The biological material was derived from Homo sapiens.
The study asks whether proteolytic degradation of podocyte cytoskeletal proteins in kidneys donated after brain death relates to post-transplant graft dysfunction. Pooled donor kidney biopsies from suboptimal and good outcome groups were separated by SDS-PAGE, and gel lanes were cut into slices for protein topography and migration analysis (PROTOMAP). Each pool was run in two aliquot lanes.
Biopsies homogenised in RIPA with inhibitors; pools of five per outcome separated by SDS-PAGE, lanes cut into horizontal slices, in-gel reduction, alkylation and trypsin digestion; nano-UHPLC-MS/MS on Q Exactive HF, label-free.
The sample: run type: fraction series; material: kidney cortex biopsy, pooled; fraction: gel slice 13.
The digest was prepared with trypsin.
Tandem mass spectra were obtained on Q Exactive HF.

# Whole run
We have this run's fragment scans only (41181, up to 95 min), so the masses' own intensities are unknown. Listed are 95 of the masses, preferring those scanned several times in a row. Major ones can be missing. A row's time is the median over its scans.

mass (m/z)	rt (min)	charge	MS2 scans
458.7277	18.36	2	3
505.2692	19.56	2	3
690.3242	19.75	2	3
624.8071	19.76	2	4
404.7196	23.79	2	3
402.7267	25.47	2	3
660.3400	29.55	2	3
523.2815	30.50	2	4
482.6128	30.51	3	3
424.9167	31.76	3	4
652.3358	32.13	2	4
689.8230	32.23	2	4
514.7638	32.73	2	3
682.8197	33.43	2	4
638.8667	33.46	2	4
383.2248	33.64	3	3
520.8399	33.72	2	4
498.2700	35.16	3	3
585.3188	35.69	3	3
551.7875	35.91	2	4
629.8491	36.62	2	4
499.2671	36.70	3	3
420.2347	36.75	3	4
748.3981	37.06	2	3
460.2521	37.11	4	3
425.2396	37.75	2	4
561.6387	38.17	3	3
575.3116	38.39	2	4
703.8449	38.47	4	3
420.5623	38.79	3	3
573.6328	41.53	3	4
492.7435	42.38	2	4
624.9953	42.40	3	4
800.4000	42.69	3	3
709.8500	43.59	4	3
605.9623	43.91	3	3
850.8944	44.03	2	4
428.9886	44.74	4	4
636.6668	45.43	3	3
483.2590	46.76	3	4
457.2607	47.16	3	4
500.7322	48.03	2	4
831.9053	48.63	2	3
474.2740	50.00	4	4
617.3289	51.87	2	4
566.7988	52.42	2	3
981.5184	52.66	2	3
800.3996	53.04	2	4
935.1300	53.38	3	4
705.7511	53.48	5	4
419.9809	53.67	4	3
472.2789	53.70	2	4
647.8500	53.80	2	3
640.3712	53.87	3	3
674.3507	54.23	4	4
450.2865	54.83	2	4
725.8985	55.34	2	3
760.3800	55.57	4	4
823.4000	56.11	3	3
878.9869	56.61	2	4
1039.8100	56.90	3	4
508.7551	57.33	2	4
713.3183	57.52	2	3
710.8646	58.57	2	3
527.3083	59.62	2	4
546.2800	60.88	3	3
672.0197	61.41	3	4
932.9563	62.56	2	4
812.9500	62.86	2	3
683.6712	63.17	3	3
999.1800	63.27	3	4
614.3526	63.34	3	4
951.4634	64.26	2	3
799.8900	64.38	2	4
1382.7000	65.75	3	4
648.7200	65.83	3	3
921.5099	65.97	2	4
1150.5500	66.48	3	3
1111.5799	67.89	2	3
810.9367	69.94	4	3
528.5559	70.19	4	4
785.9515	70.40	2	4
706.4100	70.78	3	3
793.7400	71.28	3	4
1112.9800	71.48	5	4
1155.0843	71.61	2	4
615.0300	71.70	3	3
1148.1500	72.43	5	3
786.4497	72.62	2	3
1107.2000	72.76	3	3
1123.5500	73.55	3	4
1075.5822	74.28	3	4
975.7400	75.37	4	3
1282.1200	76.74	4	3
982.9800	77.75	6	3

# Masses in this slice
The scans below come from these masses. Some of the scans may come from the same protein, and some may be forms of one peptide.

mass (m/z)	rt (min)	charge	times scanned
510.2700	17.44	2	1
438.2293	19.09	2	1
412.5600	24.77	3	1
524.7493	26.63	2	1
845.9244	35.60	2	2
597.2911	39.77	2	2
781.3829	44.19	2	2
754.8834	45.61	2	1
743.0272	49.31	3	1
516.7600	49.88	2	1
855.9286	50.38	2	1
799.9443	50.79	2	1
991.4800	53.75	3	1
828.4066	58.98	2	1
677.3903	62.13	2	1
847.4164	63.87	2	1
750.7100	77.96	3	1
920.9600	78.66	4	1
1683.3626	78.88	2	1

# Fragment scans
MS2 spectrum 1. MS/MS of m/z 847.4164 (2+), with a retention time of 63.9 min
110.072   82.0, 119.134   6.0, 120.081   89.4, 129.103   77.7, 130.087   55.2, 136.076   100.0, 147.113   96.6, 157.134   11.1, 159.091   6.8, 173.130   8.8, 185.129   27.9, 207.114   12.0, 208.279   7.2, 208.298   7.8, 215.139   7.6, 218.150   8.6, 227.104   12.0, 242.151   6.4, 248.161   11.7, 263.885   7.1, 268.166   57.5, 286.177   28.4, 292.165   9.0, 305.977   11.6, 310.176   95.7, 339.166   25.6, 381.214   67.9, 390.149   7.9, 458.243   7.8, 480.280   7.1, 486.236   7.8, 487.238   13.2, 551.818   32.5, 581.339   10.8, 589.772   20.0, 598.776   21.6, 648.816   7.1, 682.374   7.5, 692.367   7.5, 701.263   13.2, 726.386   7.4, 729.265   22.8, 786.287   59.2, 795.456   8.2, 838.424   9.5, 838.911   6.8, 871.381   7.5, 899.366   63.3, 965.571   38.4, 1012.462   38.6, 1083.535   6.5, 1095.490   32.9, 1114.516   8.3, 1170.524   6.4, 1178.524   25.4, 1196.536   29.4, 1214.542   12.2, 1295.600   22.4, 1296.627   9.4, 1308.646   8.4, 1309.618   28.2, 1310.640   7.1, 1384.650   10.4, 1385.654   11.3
Peptide candidates:
* C[+39.9949]VFSDHGLLTTVAYK (75%)
* other (25%)
Matched peaks:
- 110.072: Imm-H
- 120.081: Imm-F
- 129.103: y1-H2O
- 130.087: y1-NH3
- 136.076: Imm-Y
- 147.113: y1
- 215.139: internal-LT
- 292.165: y2-H2O
- 310.176: y2
- 381.214: y3
- 390.149: b3
- 480.280: y4
- 551.818: y10 2+
- 581.339: y5
- 598.776: b11-H2O 2+
- 682.374: y6
- 726.386: y13 2+
- 729.265: b6
- 786.287: b7
- 795.456: y7
- 838.424: precursor-H2O 2+
- 838.911: precursor-NH3 2+
- 871.381: a8
- 899.366: b8
- 965.571: y9
- 1012.462: b9
- 1095.490: b10-H2O
- 1196.536: b11-H2O
- 1214.542: b11
- 1295.600: b12-H2O
- 1384.650: b13
- 1385.654: b13 isotope

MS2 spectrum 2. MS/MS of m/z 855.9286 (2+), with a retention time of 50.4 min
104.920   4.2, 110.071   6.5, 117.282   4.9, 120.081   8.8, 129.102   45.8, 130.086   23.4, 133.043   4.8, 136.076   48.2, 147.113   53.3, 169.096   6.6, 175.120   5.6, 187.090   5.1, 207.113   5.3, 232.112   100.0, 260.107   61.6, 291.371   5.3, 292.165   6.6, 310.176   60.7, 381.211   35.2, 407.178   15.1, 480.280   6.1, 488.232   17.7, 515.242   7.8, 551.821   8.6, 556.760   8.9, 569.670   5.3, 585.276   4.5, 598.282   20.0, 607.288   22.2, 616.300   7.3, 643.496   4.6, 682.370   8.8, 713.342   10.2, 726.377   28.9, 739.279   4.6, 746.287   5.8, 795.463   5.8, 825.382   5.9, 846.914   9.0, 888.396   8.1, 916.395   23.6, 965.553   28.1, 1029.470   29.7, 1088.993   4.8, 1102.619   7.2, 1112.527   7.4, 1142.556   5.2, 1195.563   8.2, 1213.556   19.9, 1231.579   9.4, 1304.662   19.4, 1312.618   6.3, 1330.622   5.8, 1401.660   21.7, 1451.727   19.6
Peptide candidates:
* C[+57.0215]VFSDHGLLTTVAYK (99%)
Matched peaks:
- 110.071: Imm-H
- 120.081: Imm-F
- 129.102: y1-H2O
- 130.086: y1-NH3
- 133.043: a1
- 136.076: Imm-Y
- 147.113: y1
- 232.112: a2
- 260.107: b2
- 292.165: y2-H2O
- 310.176: y2
- 381.211: y3
- 407.178: b3
- 480.280: y4
- 515.242: b9 2+
- 551.821: y10 2+
- 556.760: b10-H2O 2+
- 607.288: b11-H2O 2+
- 616.300: b11 2+
- 682.370: y6
- 726.377: y13 2+
- 746.287: b6
- 795.463: y7
- 846.914: precursor-H2O 2+
- 888.396: a8
- 916.395: b8
- 965.553: y9
- 1029.470: b9
- 1102.619: y10
- 1112.527: b10-H2O
- 1213.556: b11-H2O
- 1231.579: b11
- 1304.662: y12
- 1312.618: b12-H2O
- 1330.622: b12
- 1401.660: b13
- 1451.727: y13

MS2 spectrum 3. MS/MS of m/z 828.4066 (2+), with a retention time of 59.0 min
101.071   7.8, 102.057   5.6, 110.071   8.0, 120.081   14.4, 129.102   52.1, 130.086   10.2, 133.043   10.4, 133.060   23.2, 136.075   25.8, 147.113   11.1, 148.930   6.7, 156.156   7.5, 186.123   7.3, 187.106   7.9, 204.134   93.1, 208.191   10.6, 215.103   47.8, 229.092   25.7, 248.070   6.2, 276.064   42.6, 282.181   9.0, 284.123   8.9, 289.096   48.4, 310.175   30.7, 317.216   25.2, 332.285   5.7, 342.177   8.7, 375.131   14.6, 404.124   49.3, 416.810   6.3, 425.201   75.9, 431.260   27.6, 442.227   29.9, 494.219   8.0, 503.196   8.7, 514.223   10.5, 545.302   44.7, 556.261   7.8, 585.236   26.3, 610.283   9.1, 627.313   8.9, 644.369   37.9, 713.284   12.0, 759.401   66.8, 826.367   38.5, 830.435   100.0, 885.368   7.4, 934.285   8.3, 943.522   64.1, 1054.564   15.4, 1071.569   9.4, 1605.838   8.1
Peptide candidates:
* [-17.0265]-QVVDC[+57.0215]QLADVNNIGK (99%)
Matched peaks:
- 101.071: Imm-Q
- 129.102: y1-H2O
- 130.086: y1-NH3
- 133.043: Imm-C(cam)
- 147.113: y1
- 186.123: y2-H2O
- 187.106: y2-NH3
- 204.134: y2
- 215.103: internal-VD
- 229.092: internal-NN
- 248.070: internal-DC[+57.0215]-CO
- 276.064: internal-DC[+57.0215]
- 282.181: a3
- 289.096: internal-C[+57.0215]Q
- 310.175: b3
- 317.216: y3
- 342.177: internal-NNI
- 375.131: internal-VDC[+57.0215]
- 404.124: internal-DC[+57.0215]Q
- 425.201: b4
- 431.260: y4
- 545.302: y5
- 585.236: b5
- 644.369: y6
- 713.284: b6
- 759.401: y7
- 826.367: b7
- 830.435: y8
- 943.522: y9
- 1054.564: y10-NH3
- 1071.569: y10

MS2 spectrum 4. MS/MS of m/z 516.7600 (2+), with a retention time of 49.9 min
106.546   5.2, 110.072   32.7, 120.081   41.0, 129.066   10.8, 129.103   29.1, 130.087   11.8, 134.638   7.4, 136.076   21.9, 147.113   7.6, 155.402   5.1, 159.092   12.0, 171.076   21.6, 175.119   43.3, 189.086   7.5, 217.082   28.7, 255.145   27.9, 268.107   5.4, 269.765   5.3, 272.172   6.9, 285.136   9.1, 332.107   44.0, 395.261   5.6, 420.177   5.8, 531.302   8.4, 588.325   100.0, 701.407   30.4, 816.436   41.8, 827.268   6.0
Peptide candidates:
* TDDIGGLWR (99%)
Matched peaks:
- 159.092: Imm-W
- 175.119: y1
- 189.086: a2
- 217.082: b2
- 332.107: b3
- 531.302: y4
- 588.325: y5
- 701.407: y6
- 816.436: y7

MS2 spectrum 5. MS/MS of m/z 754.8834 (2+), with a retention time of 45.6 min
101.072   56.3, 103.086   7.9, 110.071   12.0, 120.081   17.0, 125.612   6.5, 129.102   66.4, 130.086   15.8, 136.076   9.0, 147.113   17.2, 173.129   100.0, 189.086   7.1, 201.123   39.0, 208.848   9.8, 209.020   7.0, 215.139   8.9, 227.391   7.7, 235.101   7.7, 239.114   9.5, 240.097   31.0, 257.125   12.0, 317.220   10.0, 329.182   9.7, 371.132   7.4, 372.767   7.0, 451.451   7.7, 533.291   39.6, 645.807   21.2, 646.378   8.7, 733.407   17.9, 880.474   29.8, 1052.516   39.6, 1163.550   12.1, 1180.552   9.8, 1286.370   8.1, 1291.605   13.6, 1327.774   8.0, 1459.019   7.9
Peptide candidates:
* TVQQGDFSLSEAVK (99%)
Matched peaks:
- 101.072: Imm-Q
- 120.081: Imm-F
- 129.102: y1-H2O
- 130.086: y1-NH3
- 147.113: y1
- 173.129: a2
- 201.123: b2
- 257.125: internal-QQ
- 317.220: y3
- 329.182: b3
- 533.291: y5
- 646.378: y6
- 733.407: y7
- 880.474: y8
- 1052.516: y10
- 1163.550: y11-NH3
- 1291.605: y12-NH3

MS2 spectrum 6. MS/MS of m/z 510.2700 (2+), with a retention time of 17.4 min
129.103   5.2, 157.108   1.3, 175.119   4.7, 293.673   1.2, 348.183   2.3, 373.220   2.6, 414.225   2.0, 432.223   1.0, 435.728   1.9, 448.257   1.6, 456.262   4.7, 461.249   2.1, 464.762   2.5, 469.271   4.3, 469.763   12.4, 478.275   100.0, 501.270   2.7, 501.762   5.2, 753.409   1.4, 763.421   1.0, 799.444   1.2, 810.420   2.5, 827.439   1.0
Peptide candidates:
* KGM[+15.9949]TGRPTR (90%)
Matched peaks:
- 157.108: y1-H2O
- 175.119: y1
- 293.673: y5 2+
- 373.220: y3
- 478.275: precursor-CH4SO 2+
- 501.270: precursor-H2O 2+
- 501.762: precursor-NH3 2+

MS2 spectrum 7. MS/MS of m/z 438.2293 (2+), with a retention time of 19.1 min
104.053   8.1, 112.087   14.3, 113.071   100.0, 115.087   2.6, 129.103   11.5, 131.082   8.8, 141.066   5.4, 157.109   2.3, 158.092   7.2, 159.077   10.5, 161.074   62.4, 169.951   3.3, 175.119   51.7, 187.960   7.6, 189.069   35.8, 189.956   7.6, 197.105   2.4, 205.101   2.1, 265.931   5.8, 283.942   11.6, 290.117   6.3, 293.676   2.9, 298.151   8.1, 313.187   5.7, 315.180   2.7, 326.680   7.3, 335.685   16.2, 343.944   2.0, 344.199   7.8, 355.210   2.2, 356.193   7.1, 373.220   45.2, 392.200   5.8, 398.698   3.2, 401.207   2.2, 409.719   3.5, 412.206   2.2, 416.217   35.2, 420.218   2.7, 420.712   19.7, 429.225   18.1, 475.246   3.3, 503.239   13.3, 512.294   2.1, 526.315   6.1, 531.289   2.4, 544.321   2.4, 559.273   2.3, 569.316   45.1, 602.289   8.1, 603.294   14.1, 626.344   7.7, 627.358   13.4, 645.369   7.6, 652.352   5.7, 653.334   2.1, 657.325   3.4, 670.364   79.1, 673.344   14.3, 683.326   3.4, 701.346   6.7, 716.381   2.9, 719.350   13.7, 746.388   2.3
Relative to scan 6, the neutral mass is about 144.08 Da lighter. Shared peaks include scan 6's y1, y3 and y5 2+.
Peptide candidates:
* GMTGRPTR (95%)
Matched peaks:
- 104.053: Imm-M
- 112.087: Imm-R-NH3
- 131.082: internal-TG-CO
- 141.066: internal-TG-H2O
- 157.109: y1-H2O
- 158.092: y1-NH3
- 159.077: internal-TG
- 161.074: a2
- 175.119: y1
- 189.069: b2
- 290.117: b3
- 293.676: y5 2+
- 315.180: internal-TGR
- 335.685: y6-NH3 2+
- 344.199: y6 2+
- 355.210: y3-H2O
- 356.193: y3-NH3
- 373.220: y3
- 401.207: y7-NH3 2+
- 409.719: y7 2+
- 429.225: precursor-H2O 2+
- 475.246: a5
- 503.239: b5
- 512.294: y4-NH3
- 569.316: y5-NH3
- 670.364: y6-NH3
- 673.344: a7
- 683.326: b7-H2O
- 701.346: b7

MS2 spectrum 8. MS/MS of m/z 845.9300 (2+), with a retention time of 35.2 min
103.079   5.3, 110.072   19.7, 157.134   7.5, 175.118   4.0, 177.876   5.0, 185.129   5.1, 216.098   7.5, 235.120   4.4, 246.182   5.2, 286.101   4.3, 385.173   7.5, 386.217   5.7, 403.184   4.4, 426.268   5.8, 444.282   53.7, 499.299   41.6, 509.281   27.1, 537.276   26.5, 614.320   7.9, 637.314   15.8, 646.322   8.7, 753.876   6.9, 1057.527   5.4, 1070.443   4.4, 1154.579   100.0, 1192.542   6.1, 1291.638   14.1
Peptide candidates:
* ALSQHPTLNDDLPNR (99%)
Matched peaks:
- 110.072: Imm-H
- 157.134: a2
- 175.118: y1
- 185.129: b2
- 216.098: internal-SQ
- 235.120: internal-HP
- 386.217: y3
- 499.299: y4
- 509.281: a5
- 537.276: b5
- 614.320: y5
- 637.314: y11-H2O 2+
- 646.322: y11 2+
- 753.876: y13 2+
- 1057.527: y9
- 1154.579: y10
- 1192.542: b11
- 1291.638: y11

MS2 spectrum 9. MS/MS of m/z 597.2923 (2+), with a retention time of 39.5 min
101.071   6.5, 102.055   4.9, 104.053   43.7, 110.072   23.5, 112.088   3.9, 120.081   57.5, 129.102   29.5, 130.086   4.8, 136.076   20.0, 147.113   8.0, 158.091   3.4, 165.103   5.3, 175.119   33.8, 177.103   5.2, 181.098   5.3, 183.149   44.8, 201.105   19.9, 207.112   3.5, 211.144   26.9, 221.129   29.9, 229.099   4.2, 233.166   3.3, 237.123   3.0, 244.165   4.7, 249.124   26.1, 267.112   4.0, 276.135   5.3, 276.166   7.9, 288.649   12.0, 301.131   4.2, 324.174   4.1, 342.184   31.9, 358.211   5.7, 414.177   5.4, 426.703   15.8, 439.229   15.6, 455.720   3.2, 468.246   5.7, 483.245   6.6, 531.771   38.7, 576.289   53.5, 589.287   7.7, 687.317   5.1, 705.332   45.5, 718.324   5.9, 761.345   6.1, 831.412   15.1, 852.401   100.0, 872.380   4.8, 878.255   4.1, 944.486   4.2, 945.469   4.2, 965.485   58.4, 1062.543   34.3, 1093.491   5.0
Peptide candidates:
* MPLFEHYTR (99%)
Matched peaks:
- 102.055: Imm-E
- 104.053: Imm-M
- 110.072: Imm-H
- 112.088: Imm-R-NH3
- 120.081: Imm-F
- 136.076: Imm-Y
- 158.091: y1-NH3
- 175.119: y1
- 183.149: internal-PL-CO
- 201.105: a2
- 211.144: internal-PL
- 229.099: b2
- 276.166: y2
- 288.649: y4 2+
- 301.131: internal-HY
- 324.174: b3-H2O
- 342.184: b3
- 358.211: internal-PLF
- 414.177: internal-FEH
- 426.703: y6 2+
- 439.229: y3
- 483.245: y7 2+
- 531.771: y8 2+
- 576.289: y4
- 687.317: y5-H2O
- 705.332: y5
- 852.401: y6
- 965.485: y7
- 1062.543: y8

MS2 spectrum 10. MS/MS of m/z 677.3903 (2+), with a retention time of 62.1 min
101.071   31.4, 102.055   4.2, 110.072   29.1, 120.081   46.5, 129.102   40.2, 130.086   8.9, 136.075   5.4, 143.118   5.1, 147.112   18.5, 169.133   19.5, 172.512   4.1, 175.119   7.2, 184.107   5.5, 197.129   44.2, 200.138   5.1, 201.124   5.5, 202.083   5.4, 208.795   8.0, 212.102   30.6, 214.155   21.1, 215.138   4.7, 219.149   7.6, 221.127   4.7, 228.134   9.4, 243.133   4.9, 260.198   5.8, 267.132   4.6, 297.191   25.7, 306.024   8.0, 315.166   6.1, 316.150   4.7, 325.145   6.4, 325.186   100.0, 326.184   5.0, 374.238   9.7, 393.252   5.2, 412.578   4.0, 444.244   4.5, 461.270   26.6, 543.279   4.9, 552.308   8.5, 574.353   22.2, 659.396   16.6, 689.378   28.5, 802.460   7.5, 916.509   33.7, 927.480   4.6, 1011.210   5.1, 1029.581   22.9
Peptide candidates:
* [+26.0157]-LGQLNIDISNIK (90%)
Matched peaks:
- 101.071: Imm-Q
- 129.102: y1-H2O
- 130.086: y1-NH3
- 147.112: y1
- 169.133: a2
- 197.129: b2
- 200.138: internal-LN-CO
- 201.124: internal-IS
- 202.083: internal-SN
- 228.134: internal-LN
- 260.198: y2
- 297.191: a3
- 315.166: internal-ISN
- 316.150: internal-DIS
- 325.186: b3
- 374.238: y3
- 444.244: y4-NH3
- 461.270: y4
- 552.308: b5
- 574.353: y5
- 689.378: y6
- 802.460: y7
- 916.509: y8
- 1029.581: y9

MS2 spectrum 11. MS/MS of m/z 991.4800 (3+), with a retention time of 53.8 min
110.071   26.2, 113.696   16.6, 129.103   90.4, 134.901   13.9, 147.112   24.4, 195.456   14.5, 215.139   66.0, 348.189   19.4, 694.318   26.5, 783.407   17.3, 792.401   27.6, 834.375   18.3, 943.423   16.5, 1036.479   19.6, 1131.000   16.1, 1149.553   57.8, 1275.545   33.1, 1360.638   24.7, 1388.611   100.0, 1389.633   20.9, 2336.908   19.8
Peptide candidates:
* EILDAMNRDC[+57.0215]GIPLSHLQVDGGMTSNK picked at isotope +1 (90%)
Matched peaks:
- 110.071: Imm-H
- 129.103: y1-H2O
- 147.112: y1
- 215.139: a2
- 348.189: y3
- 694.318: y7
- 792.401: y15 2+
- 1036.479: y10
- 1149.553: y11
- 1275.545: b11
- 1360.638: a12
- 1388.611: b12

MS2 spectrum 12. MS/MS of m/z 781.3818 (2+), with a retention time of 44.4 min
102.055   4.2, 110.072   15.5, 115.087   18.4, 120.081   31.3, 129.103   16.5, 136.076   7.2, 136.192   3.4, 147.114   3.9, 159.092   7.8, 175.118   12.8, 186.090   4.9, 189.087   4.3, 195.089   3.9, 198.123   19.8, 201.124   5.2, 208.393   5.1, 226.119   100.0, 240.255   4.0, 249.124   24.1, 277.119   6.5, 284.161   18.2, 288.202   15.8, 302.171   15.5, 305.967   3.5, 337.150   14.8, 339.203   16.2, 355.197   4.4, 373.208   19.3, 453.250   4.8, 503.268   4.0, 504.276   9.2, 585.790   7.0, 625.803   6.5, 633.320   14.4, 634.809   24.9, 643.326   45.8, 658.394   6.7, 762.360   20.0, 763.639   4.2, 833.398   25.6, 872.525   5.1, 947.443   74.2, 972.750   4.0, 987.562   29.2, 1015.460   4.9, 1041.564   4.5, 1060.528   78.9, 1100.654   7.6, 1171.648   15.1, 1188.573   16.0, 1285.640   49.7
Peptide candidates:
* FEPQINAEESEIR (99%)
Matched peaks:
- 102.055: Imm-E
- 120.081: Imm-F
- 175.118: y1
- 198.123: internal-PQ-CO
- 226.119: internal-PQ
- 249.124: a2
- 277.119: b2
- 288.202: y2
- 339.203: internal-PQI
- 504.276: y4
- 585.790: y10-H2O 2+
- 633.320: y5
- 634.809: y11-NH3 2+
- 643.326: y11 2+
- 762.360: y6
- 833.398: y7
- 947.443: y8
- 1060.528: y9
- 1188.573: y10
- 1285.640: y11

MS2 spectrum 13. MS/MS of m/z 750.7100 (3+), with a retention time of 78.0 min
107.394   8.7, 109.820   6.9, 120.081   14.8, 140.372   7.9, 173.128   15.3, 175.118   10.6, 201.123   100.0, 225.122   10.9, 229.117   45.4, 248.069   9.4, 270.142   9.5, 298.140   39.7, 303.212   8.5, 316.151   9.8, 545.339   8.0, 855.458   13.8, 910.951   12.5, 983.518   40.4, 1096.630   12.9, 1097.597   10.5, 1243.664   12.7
Peptide candidates:
* DLSLSC[+57.0215]TTQFLQYFLEKR picked at isotope +1 (98%)
Matched peaks:
- 120.081: Imm-F
- 175.118: y1
- 201.123: a2
- 229.117: b2
- 248.069: internal-SC[+57.0215]
- 298.140: b3-H2O
- 303.212: y2
- 316.151: b3
- 545.339: y4
- 855.458: y6
- 910.951: y14 2+
- 983.518: y7
- 1096.630: y8
- 1243.664: y9

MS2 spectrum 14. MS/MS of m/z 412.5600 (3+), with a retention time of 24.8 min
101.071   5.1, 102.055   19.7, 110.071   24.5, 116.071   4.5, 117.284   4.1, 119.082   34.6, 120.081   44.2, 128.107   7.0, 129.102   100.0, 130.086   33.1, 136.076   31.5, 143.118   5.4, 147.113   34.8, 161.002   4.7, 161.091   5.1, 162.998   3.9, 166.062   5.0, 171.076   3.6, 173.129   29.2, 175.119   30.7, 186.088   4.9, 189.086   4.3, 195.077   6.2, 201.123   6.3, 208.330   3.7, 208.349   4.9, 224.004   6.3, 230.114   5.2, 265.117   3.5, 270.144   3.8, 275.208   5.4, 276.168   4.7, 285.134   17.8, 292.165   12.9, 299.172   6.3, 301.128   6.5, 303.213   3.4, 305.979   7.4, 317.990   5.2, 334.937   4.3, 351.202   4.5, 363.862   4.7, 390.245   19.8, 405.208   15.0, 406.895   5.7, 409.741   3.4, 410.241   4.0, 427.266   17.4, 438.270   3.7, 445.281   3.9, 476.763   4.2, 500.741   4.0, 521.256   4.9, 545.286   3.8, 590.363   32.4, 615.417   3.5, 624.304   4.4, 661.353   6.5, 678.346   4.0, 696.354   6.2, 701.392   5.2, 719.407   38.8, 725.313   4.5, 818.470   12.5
Peptide candidates:
* TQSTVESLSKR (99%)
Matched peaks:
- 101.071: Imm-Q
- 102.055: Imm-E
- 175.119: y1
- 230.114: b2
- 303.213: y2
- 351.202: y6-H2O 2+
- 390.245: y3
- 409.741: y7 2+
- 590.363: y5
- 701.392: y6-H2O
- 719.407: y6
- 818.470: y7

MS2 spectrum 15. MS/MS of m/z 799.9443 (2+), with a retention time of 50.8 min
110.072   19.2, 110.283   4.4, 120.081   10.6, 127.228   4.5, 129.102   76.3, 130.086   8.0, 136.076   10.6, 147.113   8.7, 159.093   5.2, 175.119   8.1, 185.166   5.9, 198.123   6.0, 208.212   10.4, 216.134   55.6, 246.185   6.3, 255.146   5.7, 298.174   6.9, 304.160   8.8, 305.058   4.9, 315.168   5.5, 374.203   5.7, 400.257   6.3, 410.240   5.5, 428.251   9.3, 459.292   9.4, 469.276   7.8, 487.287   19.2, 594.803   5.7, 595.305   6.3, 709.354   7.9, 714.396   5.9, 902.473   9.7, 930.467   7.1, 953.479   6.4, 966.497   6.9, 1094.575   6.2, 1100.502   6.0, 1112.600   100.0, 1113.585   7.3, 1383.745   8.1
Peptide candidates:
* SKTGLPLSTYFSAVK (99%)
Matched peaks:
- 120.081: Imm-F
- 129.102: y1-H2O
- 130.086: y1-NH3
- 136.076: Imm-Y
- 147.113: y1
- 198.123: b2-H2O
- 216.134: b2
- 246.185: y2
- 298.174: internal-PLS
- 374.203: b4
- 400.257: internal-KTGL
- 459.292: a5
- 469.276: b5-H2O
- 487.287: b5
- 709.354: internal-PLSTYF
- 1112.600: y10
- 1383.745: y13

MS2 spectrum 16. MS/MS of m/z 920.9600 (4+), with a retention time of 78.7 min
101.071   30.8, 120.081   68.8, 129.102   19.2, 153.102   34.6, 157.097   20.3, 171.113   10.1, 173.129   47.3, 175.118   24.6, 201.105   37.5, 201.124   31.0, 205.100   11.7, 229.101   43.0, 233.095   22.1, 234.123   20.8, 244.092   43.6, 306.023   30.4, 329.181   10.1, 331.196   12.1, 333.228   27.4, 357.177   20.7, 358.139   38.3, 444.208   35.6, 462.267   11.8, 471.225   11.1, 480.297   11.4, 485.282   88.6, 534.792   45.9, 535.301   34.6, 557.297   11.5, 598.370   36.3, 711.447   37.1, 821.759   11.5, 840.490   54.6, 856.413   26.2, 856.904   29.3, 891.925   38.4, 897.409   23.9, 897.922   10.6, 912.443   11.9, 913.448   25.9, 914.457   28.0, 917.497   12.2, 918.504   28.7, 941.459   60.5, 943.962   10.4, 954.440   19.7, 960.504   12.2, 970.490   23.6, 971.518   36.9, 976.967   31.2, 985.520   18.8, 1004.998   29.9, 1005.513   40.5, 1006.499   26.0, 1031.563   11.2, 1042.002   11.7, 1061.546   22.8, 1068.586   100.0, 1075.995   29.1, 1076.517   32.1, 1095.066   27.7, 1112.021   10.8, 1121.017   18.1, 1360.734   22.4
Peptide candidates:
* TMLFN[+0.9840]IHSLEWDKQLC[+57.0215]EFFGIPMEILPNVR picked at isotope +2 (45%)
* TMLFNIHSLEWDKQLC[+57.0215]EFFGIPMEILPNVR picked at isotope +3 (30%)
* TMLFNIHSLEWDKQ[+0.9840]LC[+57.0215]EFFGIPMEILPNVR picked at isotope +2 (10%)
A deamidated peptide is hard to tell from a heavier isotope of the unmodified one.
Matched peaks, taking the likeliest candidate:
- 101.071: Imm-Q
- 120.081: Imm-F
- 175.118: y1
- 205.100: a2
- 233.095: b2
- 358.139: internal-PME
- 471.225: internal-IPME
- 485.282: y4
- 534.792: y9 2+
- 598.370: y5
- 711.447: y6
- 840.490: y7
- 971.518: y8
- 1068.586: y9

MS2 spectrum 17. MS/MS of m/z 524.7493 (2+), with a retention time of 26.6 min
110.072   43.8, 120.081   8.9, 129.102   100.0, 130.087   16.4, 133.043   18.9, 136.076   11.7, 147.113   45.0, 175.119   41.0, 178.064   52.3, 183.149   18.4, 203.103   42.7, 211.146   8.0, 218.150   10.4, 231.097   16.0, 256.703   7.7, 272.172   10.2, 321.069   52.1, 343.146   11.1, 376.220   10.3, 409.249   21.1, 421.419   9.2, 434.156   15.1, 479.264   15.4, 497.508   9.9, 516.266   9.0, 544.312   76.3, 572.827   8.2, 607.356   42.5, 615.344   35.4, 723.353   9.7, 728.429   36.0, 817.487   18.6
Peptide candidates:
* C[+57.0215]C[+57.0215]LAPASAAK (99%)
Matched peaks:
- 129.102: y1-H2O
- 130.087: y1-NH3
- 133.043: a1
- 147.113: y1
- 218.150: y2
- 321.069: b2
- 376.220: y4
- 434.156: b3
- 544.312: y6
- 615.344: y7
- 728.429: y8

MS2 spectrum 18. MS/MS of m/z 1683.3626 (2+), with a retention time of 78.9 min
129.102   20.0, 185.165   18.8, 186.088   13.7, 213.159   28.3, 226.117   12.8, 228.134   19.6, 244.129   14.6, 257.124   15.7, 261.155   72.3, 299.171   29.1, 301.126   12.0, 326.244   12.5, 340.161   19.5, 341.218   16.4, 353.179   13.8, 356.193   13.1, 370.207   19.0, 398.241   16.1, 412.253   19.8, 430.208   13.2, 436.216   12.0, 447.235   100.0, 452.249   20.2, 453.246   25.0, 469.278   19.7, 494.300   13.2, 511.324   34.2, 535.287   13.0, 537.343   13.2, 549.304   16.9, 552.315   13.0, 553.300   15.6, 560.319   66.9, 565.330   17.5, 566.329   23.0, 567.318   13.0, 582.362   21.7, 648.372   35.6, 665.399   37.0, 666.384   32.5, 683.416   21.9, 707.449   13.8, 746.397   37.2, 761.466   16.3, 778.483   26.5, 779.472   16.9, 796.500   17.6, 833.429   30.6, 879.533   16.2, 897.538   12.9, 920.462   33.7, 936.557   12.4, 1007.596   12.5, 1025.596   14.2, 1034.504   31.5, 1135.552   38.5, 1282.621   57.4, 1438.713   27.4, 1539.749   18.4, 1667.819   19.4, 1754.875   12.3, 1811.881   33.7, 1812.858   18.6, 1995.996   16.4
Peptide candidates:
* VILNAATLTGAMDVALGSGATGVFTNSSWLWNK (99%)
Matched peaks:
- 129.102: y1-H2O
- 185.165: a2
- 186.088: internal-NA
- 213.159: b2
- 228.134: internal-LN
- 244.129: y2-NH3
- 257.124: internal-NAA
- 261.155: y2
- 299.171: internal-LNA
- 326.244: b3
- 341.218: internal-ILN
- 370.207: internal-LNAA
- 412.253: internal-ILNA
- 430.208: y3-NH3
- 447.235: y3
- 494.300: b5-NH3
- 511.324: b5
- 560.319: y4
- 565.330: b6-NH3
- 582.362: b6
- 665.399: b7-H2O
- 666.384: b7-NH3
- 683.416: b7
- 746.397: y5
- 778.483: b8-H2O
- 779.472: b8-NH3
- 796.500: b8
- 833.429: y6
- 879.533: b9-H2O
- 897.538: b9
- 920.462: y7
- 936.557: b10-H2O
- 1007.596: b11-H2O
- 1025.596: b11
- 1034.504: y8
- 1135.552: y9
- 1282.621: y10
- 1438.713: y12
- 1539.749: y13
- 1667.819: y15
- 1811.881: y17
- 1995.996: y19

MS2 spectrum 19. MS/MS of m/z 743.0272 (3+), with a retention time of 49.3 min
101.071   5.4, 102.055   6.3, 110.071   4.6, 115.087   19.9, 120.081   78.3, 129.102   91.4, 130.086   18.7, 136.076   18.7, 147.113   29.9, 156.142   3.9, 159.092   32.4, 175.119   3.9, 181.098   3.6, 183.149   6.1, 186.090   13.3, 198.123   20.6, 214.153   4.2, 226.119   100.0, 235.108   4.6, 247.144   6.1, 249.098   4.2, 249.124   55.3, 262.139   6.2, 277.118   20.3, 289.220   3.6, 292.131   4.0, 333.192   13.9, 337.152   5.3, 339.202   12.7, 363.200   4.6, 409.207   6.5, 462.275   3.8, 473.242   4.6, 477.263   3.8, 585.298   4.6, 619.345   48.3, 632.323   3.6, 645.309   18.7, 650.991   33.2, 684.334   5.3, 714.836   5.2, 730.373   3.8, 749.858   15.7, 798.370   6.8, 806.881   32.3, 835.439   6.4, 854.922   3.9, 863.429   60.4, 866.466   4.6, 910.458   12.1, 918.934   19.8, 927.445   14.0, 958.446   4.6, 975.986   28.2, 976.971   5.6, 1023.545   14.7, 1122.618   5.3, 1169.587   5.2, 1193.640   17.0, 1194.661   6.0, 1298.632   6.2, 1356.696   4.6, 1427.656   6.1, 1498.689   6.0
Against scan 12, this peptide measures about 665.31 Da heavier. Recurring here: that scan's b2. Shifted by that mass, divided by the ion's charge: that scan's y4 to 1169.587 (y9 here), y5 to 1298.632 (y10 here), y6 to 1427.656 (y11 here), y7 to 1498.689 (y12 here), y11 2+ to 975.986 (y16 2+ here).
Peptide candidates:
* FEPQINAEESEIRYSTWK (99%)
Matched peaks:
- 101.071: Imm-Q
- 102.055: Imm-E
- 120.081: Imm-F
- 129.102: y1-H2O
- 130.086: y1-NH3
- 136.076: Imm-Y
- 147.113: y1
- 159.092: Imm-W
- 198.123: internal-PQ-CO
- 226.119: internal-PQ
- 249.124: a2
- 277.118: b2
- 333.192: y2
- 339.202: internal-PQI
- 477.263: y7 2+
- 585.298: y9 2+
- 650.991: y16 3+
- 684.334: y5
- 749.858: y12 2+
- 798.370: y13-NH3 2+
- 806.881: y13 2+
- 854.922: y14-NH3 2+
- 863.429: y14 2+
- 918.934: y15-NH3 2+
- 927.445: y15 2+
- 975.986: y16 2+
- 1169.587: y9
- 1298.632: y10
- 1427.656: y11
- 1498.689: y12

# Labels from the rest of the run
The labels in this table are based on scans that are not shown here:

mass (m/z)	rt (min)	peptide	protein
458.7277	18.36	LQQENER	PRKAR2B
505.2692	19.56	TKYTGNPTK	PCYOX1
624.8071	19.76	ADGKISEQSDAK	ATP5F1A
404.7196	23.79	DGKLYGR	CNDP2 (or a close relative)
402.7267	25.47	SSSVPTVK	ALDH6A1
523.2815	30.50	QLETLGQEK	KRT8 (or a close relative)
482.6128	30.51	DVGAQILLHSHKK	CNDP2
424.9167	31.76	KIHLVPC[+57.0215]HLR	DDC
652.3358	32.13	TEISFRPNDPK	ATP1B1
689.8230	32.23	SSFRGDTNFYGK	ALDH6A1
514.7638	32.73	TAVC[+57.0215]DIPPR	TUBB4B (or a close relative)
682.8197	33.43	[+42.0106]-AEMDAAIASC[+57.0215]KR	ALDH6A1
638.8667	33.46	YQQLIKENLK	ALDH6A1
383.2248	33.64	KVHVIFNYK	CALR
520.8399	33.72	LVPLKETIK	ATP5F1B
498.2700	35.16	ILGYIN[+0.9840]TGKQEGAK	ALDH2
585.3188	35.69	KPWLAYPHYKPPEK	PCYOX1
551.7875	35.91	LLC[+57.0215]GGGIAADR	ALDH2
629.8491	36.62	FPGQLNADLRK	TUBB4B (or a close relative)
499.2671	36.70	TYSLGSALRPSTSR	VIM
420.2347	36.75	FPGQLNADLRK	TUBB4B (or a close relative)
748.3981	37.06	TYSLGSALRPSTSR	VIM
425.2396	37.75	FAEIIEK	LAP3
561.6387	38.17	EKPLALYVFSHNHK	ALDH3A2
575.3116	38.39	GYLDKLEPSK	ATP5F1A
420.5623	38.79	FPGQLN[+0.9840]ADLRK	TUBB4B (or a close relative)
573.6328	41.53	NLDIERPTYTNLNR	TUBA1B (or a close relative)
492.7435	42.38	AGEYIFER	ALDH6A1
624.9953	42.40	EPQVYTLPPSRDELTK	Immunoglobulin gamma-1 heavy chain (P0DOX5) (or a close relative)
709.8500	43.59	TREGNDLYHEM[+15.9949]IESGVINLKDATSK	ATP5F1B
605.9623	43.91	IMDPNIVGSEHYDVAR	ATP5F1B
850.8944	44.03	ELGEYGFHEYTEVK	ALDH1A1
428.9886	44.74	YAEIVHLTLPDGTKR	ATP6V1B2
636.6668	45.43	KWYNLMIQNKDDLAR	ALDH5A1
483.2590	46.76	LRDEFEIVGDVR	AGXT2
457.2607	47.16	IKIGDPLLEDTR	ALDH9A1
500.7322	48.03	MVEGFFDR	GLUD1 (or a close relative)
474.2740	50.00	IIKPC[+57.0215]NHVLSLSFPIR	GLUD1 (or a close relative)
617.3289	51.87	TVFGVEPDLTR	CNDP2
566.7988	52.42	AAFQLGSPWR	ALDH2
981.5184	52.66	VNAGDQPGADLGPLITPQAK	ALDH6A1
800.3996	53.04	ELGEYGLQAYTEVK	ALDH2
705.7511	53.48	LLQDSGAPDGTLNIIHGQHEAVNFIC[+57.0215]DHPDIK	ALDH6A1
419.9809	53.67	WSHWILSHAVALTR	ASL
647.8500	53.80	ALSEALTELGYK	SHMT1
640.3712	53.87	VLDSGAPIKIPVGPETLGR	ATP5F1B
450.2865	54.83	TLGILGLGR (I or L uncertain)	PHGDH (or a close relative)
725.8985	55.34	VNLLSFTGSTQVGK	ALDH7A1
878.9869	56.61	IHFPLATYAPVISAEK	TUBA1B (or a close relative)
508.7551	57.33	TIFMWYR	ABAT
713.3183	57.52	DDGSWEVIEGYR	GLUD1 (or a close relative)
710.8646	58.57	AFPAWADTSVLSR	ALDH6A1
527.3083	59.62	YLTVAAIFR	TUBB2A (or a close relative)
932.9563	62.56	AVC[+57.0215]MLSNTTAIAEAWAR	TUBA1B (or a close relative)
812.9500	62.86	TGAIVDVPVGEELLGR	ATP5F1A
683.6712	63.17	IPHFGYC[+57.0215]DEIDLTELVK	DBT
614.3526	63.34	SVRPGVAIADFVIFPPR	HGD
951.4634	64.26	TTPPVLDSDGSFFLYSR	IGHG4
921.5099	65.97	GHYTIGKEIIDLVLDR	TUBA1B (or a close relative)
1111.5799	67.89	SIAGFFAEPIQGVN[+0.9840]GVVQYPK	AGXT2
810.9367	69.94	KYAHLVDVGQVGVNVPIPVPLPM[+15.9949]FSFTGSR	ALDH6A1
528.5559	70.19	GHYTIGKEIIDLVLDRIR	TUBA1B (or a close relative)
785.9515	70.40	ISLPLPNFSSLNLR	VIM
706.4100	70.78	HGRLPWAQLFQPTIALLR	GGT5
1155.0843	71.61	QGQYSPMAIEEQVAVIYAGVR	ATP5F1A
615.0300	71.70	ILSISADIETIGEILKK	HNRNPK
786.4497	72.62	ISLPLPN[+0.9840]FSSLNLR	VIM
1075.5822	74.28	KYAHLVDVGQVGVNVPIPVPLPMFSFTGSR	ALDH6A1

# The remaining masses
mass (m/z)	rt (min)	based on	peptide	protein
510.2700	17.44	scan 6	KGM[+15.9949]TGRPTR	LAP3
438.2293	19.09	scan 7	GMTGRPTR	LAP3
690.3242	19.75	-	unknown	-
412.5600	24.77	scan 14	TQSTVESLSKR	GK (or a close relative)
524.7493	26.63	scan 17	C[+57.0215]C[+57.0215]LAPASAAK	THNSL2
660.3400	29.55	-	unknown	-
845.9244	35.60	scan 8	ALSQHPTLNDDLPNR	FMO5
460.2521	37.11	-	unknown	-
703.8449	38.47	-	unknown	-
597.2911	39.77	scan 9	MPLFEHYTR	LAP3
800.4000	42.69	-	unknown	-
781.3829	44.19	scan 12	FEPQINAEESEIR	GK (or a close relative)
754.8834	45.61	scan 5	TVQQGDFSLSEAVK	THNSL2
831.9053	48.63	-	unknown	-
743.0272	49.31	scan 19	FEPQINAEESEIRYSTWK	GK (or a close relative)
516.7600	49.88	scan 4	TDDIGGLWR	FMO5
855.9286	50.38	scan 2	C[+57.0215]VFSDHGLLTTVAYK	GK (or a close relative)
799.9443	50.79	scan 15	SKTGLPLSTYFSAVK	GK (or a close relative)
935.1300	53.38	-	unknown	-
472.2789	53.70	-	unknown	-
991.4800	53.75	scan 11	EILDAMNRDC[+57.0215]GIPLSHLQVDGGMTSNK picked at isotope +1	GK (or a close relative)
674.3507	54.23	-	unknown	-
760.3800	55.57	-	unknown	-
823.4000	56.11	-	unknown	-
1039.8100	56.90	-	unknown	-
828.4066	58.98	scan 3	[-17.0265]-QVVDC[+57.0215]QLADVNNIGK	LAP3
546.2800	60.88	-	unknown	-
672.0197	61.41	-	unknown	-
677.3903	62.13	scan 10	[+26.0157]-LGQLNIDISNIK	GK
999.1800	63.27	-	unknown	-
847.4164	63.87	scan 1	C[+39.9949]VFSDHGLLTTVAYK (uncertain)	GK (or a close relative), if the peptide is right
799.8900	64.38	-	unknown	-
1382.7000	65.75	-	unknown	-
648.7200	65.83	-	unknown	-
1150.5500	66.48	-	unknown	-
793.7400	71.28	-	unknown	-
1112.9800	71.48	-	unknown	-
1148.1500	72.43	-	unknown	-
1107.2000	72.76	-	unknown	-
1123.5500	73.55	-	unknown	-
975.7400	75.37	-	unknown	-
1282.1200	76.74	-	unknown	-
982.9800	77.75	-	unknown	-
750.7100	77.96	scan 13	DLSLSC[+57.0215]TTQFLQYFLEKR picked at isotope +1	THNSL2
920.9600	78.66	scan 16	TMLFN[+0.9840]IHSLEWDKQLC[+57.0215]EFFGIPMEILPNVR picked at isotope +2 (uncertain)	GK
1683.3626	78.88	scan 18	VILNAATLTGAMDVALGSGATGVFTNSSWLWNK	LAP3

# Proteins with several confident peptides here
- Scans 2, 10, 11, 12, 14, 15, 16 and 19: 8 peptides of Glycerol kinase (GK, P32189). These scans cover residues 75-86, 119-129, 139-153, 205-234, 299-313, 412-438 and 493-510 of its 559 residues. 6 of the peptides could also come from a close relative. Scan 1 may belong here too.
- Scans 3, 6, 7, 9 and 18: 5 peptides of Cytosol aminopeptidase (LAP3, P28838). These scans cover residues 385-417, 432-455 and 497-505 of its 519 residues.
- Scans 4 and 8: 2 peptides of Flavin-containing monooxygenase 5 (FMO5, P49326). These scans cover residues 35-43 and 278-292 of its 533 residues.
- Scans 5, 13 and 17: 3 peptides of Threonine synthase-like 2 (THNSL2, Q86YJ6). These scans cover residues 114-131, 294-307 and 414-423 of its 484 residues.